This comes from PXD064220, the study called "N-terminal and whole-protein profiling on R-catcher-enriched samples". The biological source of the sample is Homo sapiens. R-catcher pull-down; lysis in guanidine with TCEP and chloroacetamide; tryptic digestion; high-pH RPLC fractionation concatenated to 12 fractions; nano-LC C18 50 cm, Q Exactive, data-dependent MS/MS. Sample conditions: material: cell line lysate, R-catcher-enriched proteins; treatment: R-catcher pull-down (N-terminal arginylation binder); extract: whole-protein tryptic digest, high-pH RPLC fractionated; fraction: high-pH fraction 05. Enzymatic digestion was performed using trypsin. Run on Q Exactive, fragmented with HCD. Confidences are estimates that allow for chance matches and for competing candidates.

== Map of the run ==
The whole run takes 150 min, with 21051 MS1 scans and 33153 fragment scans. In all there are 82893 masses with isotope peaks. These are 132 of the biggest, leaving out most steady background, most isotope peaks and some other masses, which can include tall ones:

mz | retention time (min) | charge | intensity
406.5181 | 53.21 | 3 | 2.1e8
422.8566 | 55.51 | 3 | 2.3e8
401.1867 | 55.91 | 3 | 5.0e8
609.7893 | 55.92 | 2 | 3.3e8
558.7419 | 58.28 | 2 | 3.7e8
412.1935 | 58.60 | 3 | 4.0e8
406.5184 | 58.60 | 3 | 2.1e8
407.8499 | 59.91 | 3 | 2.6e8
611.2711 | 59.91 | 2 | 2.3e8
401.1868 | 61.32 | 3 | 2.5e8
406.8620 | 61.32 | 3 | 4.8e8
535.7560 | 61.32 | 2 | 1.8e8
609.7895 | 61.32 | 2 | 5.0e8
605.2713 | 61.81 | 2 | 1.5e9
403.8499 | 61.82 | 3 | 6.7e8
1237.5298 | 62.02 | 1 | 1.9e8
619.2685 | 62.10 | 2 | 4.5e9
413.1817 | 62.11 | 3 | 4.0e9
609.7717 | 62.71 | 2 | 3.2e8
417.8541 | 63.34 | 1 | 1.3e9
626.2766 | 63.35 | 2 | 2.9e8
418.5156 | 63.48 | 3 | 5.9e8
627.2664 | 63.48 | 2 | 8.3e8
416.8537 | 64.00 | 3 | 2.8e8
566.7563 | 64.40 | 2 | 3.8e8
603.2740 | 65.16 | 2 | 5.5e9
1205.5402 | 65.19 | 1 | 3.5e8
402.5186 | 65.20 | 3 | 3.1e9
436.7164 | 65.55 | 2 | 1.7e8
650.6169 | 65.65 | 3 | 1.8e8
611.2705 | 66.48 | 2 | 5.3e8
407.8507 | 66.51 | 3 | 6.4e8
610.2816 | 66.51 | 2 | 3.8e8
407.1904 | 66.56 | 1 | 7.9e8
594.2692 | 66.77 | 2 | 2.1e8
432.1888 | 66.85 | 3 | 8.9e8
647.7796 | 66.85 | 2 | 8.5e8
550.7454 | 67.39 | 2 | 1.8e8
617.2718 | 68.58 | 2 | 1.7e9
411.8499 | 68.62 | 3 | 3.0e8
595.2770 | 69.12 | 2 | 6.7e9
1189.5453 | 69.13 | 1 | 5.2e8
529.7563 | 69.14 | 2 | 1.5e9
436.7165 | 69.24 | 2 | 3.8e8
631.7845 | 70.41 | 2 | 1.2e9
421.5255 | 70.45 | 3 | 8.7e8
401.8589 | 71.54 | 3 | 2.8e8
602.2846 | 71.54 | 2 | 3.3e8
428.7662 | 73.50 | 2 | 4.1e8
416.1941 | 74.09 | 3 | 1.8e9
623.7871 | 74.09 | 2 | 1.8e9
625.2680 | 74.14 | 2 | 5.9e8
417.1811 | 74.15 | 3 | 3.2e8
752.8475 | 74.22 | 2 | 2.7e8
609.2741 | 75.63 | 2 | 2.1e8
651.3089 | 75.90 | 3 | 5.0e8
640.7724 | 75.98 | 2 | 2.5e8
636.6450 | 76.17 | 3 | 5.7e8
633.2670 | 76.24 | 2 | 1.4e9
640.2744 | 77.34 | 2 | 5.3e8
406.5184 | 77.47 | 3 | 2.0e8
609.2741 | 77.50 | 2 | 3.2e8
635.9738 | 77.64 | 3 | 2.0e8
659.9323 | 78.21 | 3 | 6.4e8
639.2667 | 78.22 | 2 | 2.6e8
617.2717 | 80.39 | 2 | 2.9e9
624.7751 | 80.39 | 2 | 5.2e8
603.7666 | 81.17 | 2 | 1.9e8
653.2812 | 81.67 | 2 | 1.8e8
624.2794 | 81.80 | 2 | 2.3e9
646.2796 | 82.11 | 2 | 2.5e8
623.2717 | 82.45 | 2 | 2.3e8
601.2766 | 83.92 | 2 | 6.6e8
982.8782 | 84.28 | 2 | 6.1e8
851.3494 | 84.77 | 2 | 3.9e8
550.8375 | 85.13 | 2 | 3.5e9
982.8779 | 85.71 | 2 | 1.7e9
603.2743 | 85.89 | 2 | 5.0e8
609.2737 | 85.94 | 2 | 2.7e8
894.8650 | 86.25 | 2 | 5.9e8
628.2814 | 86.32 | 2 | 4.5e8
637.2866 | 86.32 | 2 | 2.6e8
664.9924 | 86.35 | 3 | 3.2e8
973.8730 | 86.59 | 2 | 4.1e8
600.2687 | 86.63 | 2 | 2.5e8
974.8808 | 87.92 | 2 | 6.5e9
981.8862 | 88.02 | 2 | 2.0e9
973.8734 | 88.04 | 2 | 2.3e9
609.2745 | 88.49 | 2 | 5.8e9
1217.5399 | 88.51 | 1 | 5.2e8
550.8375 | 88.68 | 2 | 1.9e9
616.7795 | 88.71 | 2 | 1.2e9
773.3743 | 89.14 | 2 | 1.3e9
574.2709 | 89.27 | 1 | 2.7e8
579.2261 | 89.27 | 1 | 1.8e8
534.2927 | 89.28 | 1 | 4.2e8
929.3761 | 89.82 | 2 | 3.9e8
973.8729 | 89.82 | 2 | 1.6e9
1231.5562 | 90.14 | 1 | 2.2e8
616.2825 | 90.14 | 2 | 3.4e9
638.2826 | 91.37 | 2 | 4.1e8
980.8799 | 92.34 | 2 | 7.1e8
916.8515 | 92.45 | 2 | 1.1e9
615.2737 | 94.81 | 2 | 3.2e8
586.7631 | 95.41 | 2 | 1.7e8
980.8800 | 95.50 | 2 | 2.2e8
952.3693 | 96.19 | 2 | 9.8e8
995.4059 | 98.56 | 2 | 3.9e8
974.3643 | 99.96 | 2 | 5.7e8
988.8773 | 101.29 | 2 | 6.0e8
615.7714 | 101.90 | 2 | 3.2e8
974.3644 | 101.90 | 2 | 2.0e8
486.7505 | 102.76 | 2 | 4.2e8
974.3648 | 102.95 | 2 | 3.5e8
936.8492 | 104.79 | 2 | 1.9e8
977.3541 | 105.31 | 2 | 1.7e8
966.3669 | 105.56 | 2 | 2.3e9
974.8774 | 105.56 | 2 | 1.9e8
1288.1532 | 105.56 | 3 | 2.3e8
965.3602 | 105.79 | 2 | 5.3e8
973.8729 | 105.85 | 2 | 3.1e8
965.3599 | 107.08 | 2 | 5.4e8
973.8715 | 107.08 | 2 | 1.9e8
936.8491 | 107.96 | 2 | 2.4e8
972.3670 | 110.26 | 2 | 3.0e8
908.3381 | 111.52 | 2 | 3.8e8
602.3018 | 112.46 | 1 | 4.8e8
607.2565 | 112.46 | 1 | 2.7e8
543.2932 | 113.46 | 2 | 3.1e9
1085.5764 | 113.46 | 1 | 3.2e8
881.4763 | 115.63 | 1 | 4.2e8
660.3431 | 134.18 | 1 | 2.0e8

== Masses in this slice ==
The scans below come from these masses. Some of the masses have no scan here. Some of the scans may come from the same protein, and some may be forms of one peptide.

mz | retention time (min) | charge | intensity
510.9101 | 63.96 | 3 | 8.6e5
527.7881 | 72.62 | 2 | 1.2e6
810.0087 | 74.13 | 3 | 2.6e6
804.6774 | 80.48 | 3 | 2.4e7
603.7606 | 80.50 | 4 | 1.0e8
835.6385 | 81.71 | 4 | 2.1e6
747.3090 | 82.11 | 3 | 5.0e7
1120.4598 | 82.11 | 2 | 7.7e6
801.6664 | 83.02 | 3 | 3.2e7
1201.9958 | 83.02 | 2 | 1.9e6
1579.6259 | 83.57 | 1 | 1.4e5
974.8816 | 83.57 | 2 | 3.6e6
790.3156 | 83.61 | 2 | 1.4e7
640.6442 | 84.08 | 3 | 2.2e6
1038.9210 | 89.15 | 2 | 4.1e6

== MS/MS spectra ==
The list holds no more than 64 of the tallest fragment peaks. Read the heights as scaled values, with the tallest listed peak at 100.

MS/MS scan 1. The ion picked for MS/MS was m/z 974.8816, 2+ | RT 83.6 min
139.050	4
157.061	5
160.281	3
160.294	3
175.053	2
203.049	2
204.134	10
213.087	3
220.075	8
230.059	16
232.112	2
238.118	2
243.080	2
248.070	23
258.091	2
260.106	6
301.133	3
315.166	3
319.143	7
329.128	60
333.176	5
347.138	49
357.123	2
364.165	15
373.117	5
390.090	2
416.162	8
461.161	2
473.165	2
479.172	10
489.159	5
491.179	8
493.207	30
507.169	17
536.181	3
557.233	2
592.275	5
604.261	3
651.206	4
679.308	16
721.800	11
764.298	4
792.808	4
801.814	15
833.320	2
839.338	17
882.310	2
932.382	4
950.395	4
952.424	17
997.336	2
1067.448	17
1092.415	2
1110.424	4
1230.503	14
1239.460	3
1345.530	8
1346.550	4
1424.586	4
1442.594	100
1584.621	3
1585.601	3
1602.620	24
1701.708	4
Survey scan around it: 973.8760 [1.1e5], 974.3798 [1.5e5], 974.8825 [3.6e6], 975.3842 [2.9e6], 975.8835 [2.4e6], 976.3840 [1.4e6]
Hits: {"C(+57.02)SVC(+57.02)PDYDLC(+57.02)SVC(+57.02)EGK": 0.99}
Source protein: Sequestosome-1 (SQSTM1, Q13501)
Annotation: 204.134 (y2); 213.087 (int(PD)); 220.075 (a2); 230.059 (b2-H2O); 232.112 (int(VC(+57.02)-CO)); 248.070 (b2); 258.091 (int(C(+57.02)P)); 260.106 (int(VC(+57.02))); 315.166 (y3-H2O); 319.143 (a3); 329.128 (b3-H2O); 333.176 (y3); 347.138 (b3); 373.117 (int(C(+57.02)PD)); 479.172 (a4); 489.159 (b4-H2O); 491.179 (int(PDYD)); 493.207 (y4); 507.169 (b4); 536.181 (int(C(+57.02)PDY)); 592.275 (y5); 604.261 (int(PDYDL)); 679.308 (y6); 721.800 (y12²⁺); 792.808 (y13-H2O²⁺); 801.814 (y13²⁺); 839.338 (y7); 882.310 (b7); 952.424 (y8); 997.336 (b8); 1067.448 (y9); 1092.415 (b9-H2O); 1110.424 (b9); 1230.503 (y10); 1345.530 (y11); 1424.586 (y12-H2O); 1442.594 (y12); 1584.621 (y13-H2O); 1585.601 (y13-NH3); 1602.620 (y13)

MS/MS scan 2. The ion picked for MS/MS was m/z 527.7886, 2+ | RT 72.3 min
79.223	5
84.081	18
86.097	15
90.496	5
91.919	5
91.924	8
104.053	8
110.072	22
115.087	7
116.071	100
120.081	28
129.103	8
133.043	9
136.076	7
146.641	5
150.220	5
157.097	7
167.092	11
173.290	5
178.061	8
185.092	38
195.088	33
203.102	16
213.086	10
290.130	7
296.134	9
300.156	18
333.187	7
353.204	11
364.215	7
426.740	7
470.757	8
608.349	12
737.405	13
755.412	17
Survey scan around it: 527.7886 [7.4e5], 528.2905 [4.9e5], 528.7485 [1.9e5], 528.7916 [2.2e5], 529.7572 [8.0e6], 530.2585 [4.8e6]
Hits: {"GHTKLAFPSP": 0.99}
Source protein: Sequestosome-1 (SQSTM1, Q13501)
Annotation: 84.081 (imm K-NH3); 86.097 (imm L/I); 110.072 (imm H); 116.071 (y1); 120.081 (imm F); 167.092 (a2); 185.092 (y2-H2O); 195.088 (b2); 203.102 (y2); 296.134 (b3); 300.156 (y3); 426.740 (b8²⁺); 608.349 (b6); 737.405 (b7-H2O); 755.412 (b7)

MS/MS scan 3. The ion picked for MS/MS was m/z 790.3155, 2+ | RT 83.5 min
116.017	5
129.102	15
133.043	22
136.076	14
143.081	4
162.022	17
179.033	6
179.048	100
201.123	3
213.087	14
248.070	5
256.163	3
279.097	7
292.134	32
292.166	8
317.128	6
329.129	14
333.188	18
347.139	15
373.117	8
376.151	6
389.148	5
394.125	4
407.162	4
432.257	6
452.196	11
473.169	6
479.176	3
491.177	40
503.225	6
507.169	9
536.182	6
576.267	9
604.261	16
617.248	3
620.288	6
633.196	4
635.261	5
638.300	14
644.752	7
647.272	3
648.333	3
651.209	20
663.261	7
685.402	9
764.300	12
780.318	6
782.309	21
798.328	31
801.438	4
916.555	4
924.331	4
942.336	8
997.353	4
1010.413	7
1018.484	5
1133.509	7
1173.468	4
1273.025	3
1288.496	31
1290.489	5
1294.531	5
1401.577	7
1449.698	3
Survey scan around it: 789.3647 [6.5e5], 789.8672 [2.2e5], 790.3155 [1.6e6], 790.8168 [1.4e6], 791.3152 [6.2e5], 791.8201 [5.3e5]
Hits: {"YKC(+57.02)SVC(+57.02)PDYDLC(+57.02)": 0.99}
Source protein: Sequestosome-1 (SQSTM1, Q13501)
Annotation: 133.043 (imm C(cam)); 136.076 (imm Y); 179.048 (y1); 213.087 (int(PD)); 248.070 (int(C(+57.02)S)); 279.097 (int(DY)); 292.134 (y2); 292.166 (b2); 329.129 (int(C(+57.02)SV-H2O)); 347.139 (int(C(+57.02)SV)); 373.117 (int(C(+57.02)PD)); 376.151 (int(PDY)); 389.148 (y3-H2O); 394.125 (int(DYD)); 407.162 (y3); 452.196 (b3); 491.177 (int(PDYD)); 507.169 (int(C(+57.02)SVC(+57.02))); 536.182 (int(C(+57.02)PDY)); 604.261 (int(PDYDL)); 620.288 (b5-H2O); 638.300 (b5); 644.752 (b10²⁺); 764.300 (y6-H2O); 780.318 (b6-H2O); 782.309 (y6); 798.328 (b6); 924.331 (y7-H2O); 942.336 (y7); 1010.413 (b8); 1173.468 (b9); 1288.496 (b10); 1401.577 (b11)

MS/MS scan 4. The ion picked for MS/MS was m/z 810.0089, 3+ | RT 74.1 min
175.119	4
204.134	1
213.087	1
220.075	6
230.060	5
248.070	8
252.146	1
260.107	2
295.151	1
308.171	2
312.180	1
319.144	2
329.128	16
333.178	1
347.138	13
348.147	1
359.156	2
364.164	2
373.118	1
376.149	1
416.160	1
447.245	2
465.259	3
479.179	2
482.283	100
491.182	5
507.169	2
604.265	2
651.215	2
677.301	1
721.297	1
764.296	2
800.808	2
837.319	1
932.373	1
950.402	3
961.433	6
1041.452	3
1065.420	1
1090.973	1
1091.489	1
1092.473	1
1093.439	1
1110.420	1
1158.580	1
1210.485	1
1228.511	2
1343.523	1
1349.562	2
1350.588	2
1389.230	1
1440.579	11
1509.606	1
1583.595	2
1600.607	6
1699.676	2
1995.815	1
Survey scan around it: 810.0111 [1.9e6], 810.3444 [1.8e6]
Hits: none found

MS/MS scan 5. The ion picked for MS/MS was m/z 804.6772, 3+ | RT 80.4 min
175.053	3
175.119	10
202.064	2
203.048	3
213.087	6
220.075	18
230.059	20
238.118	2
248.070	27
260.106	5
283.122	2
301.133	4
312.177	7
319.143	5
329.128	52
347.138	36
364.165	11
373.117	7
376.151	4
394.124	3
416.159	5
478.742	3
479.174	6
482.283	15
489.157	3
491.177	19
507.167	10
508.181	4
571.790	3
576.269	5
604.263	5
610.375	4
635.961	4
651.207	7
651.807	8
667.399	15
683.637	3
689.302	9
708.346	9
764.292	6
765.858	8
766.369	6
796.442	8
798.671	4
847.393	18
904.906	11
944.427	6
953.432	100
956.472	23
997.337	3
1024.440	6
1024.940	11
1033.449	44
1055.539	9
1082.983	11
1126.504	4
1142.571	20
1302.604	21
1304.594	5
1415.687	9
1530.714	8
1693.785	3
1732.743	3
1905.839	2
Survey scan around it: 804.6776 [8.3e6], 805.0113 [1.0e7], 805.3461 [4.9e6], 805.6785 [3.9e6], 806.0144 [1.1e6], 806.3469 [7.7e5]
Relative to scan 1, this peptide measures about 463.26 Da heavier. The peaks in common include scan 1's b2, b3, b4 and b8. Shifted by that mass: that scan's y2 to 667.399 (y6 here), y3 to 796.442 (y7 here), y4 to 956.472 (y8 here), y5 to 1055.539 (y9 here), y6 to 1142.571 (y10 here).
Hits: {"C(+57.02)SVC(+57.02)PDYDLC(+57.02)SVC(+57.02)EGKGLHR": 0.99}
Source protein: Sequestosome-1 (SQSTM1, Q13501)
Annotation: 175.119 (y1); 213.087 (int(PD)); 220.075 (a2); 230.059 (b2-H2O); 248.070 (b2); 260.106 (int(VC(+57.02))); 312.177 (y2); 319.143 (a3); 329.128 (b3-H2O); 347.138 (b3); 373.117 (int(C(+57.02)PD)); 376.151 (int(PDY)); 394.124 (int(DYD)); 478.742 (y8²⁺); 479.174 (a4); 482.283 (y4); 489.157 (b4-H2O); 491.177 (int(PDYD)); 507.167 (b4); 571.790 (y10²⁺); 604.263 (int(PDYDL)); 610.375 (y5); 651.807 (y11²⁺); 667.399 (y6); 689.302 (y17³⁺); 708.346 (y12²⁺); 764.292 (int(PDYDLC(+57.02))); 765.858 (y13²⁺); 796.442 (y7); 798.671 (p-H2O³⁺); 847.393 (y14²⁺); 904.906 (y15²⁺); 944.427 (y16-H2O²⁺); 953.432 (y16²⁺); 956.472 (y8); 997.337 (b8); 1024.440 (y17-H2O²⁺); 1024.940 (y17-NH3²⁺); 1033.449 (y17²⁺); 1055.539 (y9); 1082.983 (y18²⁺); 1126.504 (y19²⁺); 1142.571 (y10); 1302.604 (y11); 1415.687 (y12); 1530.714 (y13); 1693.785 (y14)

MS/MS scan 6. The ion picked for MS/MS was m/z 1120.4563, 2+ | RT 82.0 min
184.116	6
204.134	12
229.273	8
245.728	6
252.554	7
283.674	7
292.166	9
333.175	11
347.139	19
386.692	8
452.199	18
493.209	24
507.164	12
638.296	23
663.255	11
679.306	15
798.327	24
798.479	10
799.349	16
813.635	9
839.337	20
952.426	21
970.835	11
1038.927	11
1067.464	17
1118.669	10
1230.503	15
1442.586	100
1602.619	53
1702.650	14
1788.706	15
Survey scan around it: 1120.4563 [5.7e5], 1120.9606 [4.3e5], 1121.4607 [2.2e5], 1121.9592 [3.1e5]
Compared with scan 1, the neutral mass is about 291.15 Da heavier. Shared peaks include that scan's y4, y6, y7, y8, y9, y10, y12 and y13. Shifted by that mass: that scan's b3 to 638.296 (b5 here), b4 to 798.327 (b6 here).
Hits: {"YKC(+57.02)SVC(+57.02)PDYDLC(+57.02)SVC(+57.02)EGK": 0.99}
Source protein: Sequestosome-1 (SQSTM1, Q13501)
Annotation: 204.134 (y2); 292.166 (b2); 333.175 (y3); 347.139 (int(C(+57.02)SV)); 452.199 (b3); 493.209 (y4); 638.296 (b5); 679.306 (y6); 798.327 (b6); 839.337 (y7); 952.426 (y8); 1038.927 (y17²⁺); 1067.464 (y9); 1230.503 (y10); 1442.586 (y12); 1602.619 (y13); 1788.706 (y15)

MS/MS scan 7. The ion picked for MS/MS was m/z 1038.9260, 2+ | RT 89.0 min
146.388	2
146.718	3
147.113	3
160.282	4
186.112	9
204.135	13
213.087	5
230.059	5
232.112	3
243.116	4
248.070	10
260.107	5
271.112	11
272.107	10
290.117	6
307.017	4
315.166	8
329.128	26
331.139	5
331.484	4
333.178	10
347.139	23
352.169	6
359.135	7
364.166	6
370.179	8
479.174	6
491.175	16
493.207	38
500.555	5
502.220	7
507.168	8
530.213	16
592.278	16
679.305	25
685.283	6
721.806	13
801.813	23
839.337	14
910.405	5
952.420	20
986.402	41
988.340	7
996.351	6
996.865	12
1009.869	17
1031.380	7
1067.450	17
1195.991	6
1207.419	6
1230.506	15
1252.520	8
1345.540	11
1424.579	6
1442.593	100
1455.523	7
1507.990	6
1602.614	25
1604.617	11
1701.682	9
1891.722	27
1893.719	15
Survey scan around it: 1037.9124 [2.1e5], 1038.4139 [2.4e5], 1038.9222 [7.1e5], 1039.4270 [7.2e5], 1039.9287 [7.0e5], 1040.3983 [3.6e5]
Compared with scan 1, this peptide measures about 128.09 Da heavier. Recurring here: that scan's y8, y9, y10, y11, y12, y12²⁺, y13 and y13²⁺.
Hits: {"KC(+57.02)SVC(+57.02)PDYDLC(+57.02)SVC(+57.02)EGK": 0.99}
Source protein: Sequestosome-1 (SQSTM1, Q13501)
Annotation: 147.113 (y1); 204.135 (y2); 213.087 (int(PD)); 230.059 (int(C(+57.02)S-H2O)); 232.112 (int(VC(+57.02)-CO)); 248.070 (int(C(+57.02)S)); 260.107 (int(VC(+57.02))); 272.107 (b2-NH3); 315.166 (y3-H2O); 329.128 (int(C(+57.02)SV-H2O)); 333.178 (y3); 347.139 (int(C(+57.02)SV)); 359.135 (b3-NH3); 491.175 (int(PDYD)); 493.207 (y4); 507.168 (int(C(+57.02)SVC(+57.02))); 592.278 (y5); 679.305 (y6); 721.806 (y12²⁺); 801.813 (y13²⁺); 839.337 (y7); 952.420 (y8); 1067.450 (y9); 1230.506 (y10); 1345.540 (y11); 1424.579 (y12-H2O); 1442.593 (y12); 1602.614 (y13); 1701.682 (y14)

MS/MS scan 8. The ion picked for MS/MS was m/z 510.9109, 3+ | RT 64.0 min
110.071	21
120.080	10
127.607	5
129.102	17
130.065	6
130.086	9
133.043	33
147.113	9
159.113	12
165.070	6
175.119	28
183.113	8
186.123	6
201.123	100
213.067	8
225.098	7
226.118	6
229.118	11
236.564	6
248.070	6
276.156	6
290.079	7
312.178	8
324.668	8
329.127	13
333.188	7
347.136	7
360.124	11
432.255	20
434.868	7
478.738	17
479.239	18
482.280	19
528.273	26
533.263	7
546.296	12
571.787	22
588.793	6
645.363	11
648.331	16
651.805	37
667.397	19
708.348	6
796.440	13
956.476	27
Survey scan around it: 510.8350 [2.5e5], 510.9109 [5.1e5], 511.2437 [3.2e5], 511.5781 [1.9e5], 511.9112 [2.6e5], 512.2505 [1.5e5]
Against scan 5, this peptide measures about 881.30 Da lighter. Shared peaks include that scan's y4, y6, y7, y8, y8²⁺, y10²⁺, y11²⁺ and y12²⁺.
Hits: {"DLC(+57.02)SVC(+57.02)EGKGLHR": 0.99}
Source protein: Sequestosome-1 (SQSTM1, Q13501)
Annotation: 110.071 (imm H); 133.043 (imm C(cam)); 175.119 (y1); 186.123 (int(GK)); 201.123 (a2); 229.118 (b2); 248.070 (int(C(+57.02)S)); 290.079 (int(C(+57.02)E)); 312.178 (y2); 329.127 (int(C(+57.02)SV-H2O)); 347.136 (int(C(+57.02)SV)); 478.738 (y8²⁺); 479.239 (y8²⁺+i); 482.280 (y4); 528.273 (y9²⁺); 571.787 (y10²⁺); 651.805 (y11²⁺); 667.397 (y6); 708.348 (y12²⁺); 796.440 (y7); 956.476 (y8)

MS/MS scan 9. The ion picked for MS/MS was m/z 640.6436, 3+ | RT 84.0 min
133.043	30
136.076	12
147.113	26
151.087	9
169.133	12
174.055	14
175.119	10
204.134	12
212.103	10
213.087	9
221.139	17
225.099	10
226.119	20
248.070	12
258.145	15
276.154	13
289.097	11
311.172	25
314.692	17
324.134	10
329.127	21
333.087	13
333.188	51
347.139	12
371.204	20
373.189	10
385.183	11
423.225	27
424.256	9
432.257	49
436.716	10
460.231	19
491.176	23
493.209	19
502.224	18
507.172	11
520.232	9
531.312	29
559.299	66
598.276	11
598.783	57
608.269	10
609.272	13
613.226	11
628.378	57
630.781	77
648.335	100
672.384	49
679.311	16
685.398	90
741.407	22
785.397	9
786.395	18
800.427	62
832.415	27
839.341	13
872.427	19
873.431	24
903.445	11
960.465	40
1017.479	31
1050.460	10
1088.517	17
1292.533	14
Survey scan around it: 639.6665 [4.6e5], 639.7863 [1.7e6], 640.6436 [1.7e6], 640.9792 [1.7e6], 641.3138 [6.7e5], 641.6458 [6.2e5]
Hits: {"AM(+15.99)AEWVKQQAEREAEK": 0.25, "AMAEW(+15.99)VKQQAEREAEK": 0.10, "ETC(+57.02)STLAESPRNGLQEK": 0.10}
Source protein: Splicing regulator SDE2 (SDE2, Q6IQ49), if the peptide is right
Annotation for the leading candidate: 147.113 (y1); 226.119 (b3-CH4SO); 258.145 (y2-H2O); 276.154 (y2); 832.415 (b7); 960.465 (b8); 1088.517 (b9)

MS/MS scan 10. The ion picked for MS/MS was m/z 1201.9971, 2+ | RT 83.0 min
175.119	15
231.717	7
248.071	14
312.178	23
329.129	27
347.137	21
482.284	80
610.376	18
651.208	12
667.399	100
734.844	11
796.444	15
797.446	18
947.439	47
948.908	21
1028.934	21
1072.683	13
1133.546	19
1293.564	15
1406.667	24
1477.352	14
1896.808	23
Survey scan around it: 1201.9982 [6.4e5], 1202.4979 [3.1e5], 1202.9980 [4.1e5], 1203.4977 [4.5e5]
Against scan 5, the neutral mass is about 9.03 Da lighter. The peaks in common include scan 5's b2, b3, y1, y2, y4, y5, y6 and y7. Shifted by that mass, divided by the ion's charge: scan 5's y8 to 947.439, y10 to 1133.546, y11 to 1293.564, y12 to 1406.667, y16²⁺ to 948.908.
Hits: {"C(+57.02)SVC(+57.02)PDYDLC(+57.02)SVC(+47.98)EGKGLHR": 0.90}
Source protein: Sequestosome-1 (SQSTM1, Q13501)
Annotation: 175.119 (y1); 248.071 (b2); 312.178 (y2); 329.129 (b3-H2O); 347.137 (b3); 482.284 (y4); 610.376 (y5); 667.399 (y6); 796.444 (y7); 947.439 (y8); 948.908 (y16²⁺); 1028.934 (y17²⁺); 1133.546 (y10); 1293.564 (y11); 1406.667 (y12); 1896.808 (y16)

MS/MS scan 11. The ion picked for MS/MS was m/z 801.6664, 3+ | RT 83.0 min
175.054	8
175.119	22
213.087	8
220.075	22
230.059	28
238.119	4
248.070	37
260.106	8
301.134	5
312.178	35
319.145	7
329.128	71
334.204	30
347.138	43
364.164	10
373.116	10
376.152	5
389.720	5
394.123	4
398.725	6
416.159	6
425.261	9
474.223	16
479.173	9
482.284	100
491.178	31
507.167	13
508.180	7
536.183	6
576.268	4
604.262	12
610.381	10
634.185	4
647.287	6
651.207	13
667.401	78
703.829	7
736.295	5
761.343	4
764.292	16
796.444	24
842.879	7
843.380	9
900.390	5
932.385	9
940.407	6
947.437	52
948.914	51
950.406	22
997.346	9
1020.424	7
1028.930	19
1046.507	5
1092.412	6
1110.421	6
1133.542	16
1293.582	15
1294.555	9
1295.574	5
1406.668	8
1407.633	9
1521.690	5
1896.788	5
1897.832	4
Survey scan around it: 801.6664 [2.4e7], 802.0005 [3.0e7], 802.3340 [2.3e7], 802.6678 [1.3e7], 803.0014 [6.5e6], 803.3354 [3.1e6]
The same neutral mass as scan 10, at another charge and at about the same time. Shared peaks include that scan's y4, y5, y6, y7, y8, y10, y16²⁺ and y17²⁺.
Hits: {"C(+57.02)SVC(+57.02)PDYDLC(+57.02)SVC(+47.98)EGKGLHR": 0.90}
Source protein: Sequestosome-1 (SQSTM1, Q13501)
Annotation: 175.119 (y1); 213.087 (int(PD)); 220.075 (a2); 230.059 (b2-H2O); 248.070 (b2); 260.106 (int(VC(+57.02))); 312.178 (y2); 319.145 (a3); 329.128 (b3-H2O); 334.204 (y6²⁺); 347.138 (b3); 373.116 (int(C(+57.02)PD)); 376.152 (int(PDY)); 389.720 (y7-H2O²⁺); 394.123 (int(DYD)); 398.725 (y7²⁺); 425.261 (y3); 474.223 (y8²⁺); 479.173 (a4); 482.284 (y4); 491.178 (int(PDYD)); 507.167 (b4); 536.183 (int(C(+57.02)PDY)); 604.262 (int(PDYDL)); 610.381 (y5); 647.287 (y11²⁺); 667.401 (y6); 703.829 (y12²⁺); 761.343 (y13²⁺); 764.292 (int(PDYDLC(+57.02))); 796.444 (y7); 842.879 (y14²⁺); 843.380 (y14²⁺+i); 900.390 (y15²⁺); 940.407 (y16-NH3²⁺); 947.437 (y8); 948.914 (y16²⁺); 997.346 (b8); 1020.424 (y17-NH3²⁺); 1028.930 (y17²⁺); 1046.507 (y9); 1092.412 (b9-H2O); 1110.421 (b9); 1133.542 (y10); 1521.690 (y13)

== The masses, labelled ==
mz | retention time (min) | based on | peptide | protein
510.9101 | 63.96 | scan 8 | DLC(+57.02)SVC(+57.02)EGKGLHR | SQSTM1
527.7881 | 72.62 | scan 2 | GHTKLAFPSP | SQSTM1
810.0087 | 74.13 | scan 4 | unlabelled | -
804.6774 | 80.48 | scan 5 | C(+57.02)SVC(+57.02)PDYDLC(+57.02)SVC(+57.02)EGKGLHR | SQSTM1
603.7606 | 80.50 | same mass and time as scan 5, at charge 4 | C(+57.02)SVC(+57.02)PDYDLC(+57.02)SVC(+57.02)EGKGLHR | SQSTM1
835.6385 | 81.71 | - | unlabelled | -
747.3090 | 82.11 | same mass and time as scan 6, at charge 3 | YKC(+57.02)SVC(+57.02)PDYDLC(+57.02)SVC(+57.02)EGK | SQSTM1
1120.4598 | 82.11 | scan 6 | YKC(+57.02)SVC(+57.02)PDYDLC(+57.02)SVC(+57.02)EGK | SQSTM1
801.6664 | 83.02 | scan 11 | C(+57.02)SVC(+57.02)PDYDLC(+57.02)SVC(+47.98)EGKGLHR | SQSTM1
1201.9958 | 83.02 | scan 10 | C(+57.02)SVC(+57.02)PDYDLC(+57.02)SVC(+47.98)EGKGLHR | SQSTM1
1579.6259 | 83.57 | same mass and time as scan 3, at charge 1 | YKC(+57.02)SVC(+57.02)PDYDLC(+57.02) | SQSTM1
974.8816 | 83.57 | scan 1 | C(+57.02)SVC(+57.02)PDYDLC(+57.02)SVC(+57.02)EGK | SQSTM1
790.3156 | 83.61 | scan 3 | YKC(+57.02)SVC(+57.02)PDYDLC(+57.02) | SQSTM1
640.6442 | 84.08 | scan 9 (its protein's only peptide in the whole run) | AM(+15.99)AEWVKQQAEREAEK (only a guess) | SDE2, if the peptide is right (rests on one peptide)
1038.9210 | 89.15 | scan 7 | KC(+57.02)SVC(+57.02)PDYDLC(+57.02)SVC(+57.02)EGK | SQSTM1

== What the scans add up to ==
- Scans 1, 2, 3, 5, 6, 7, 8, 10 and 11: 7 peptides of Sequestosome-1 (SQSTM1, Q13501). These scans cover residues 140-171 of its 440 residues.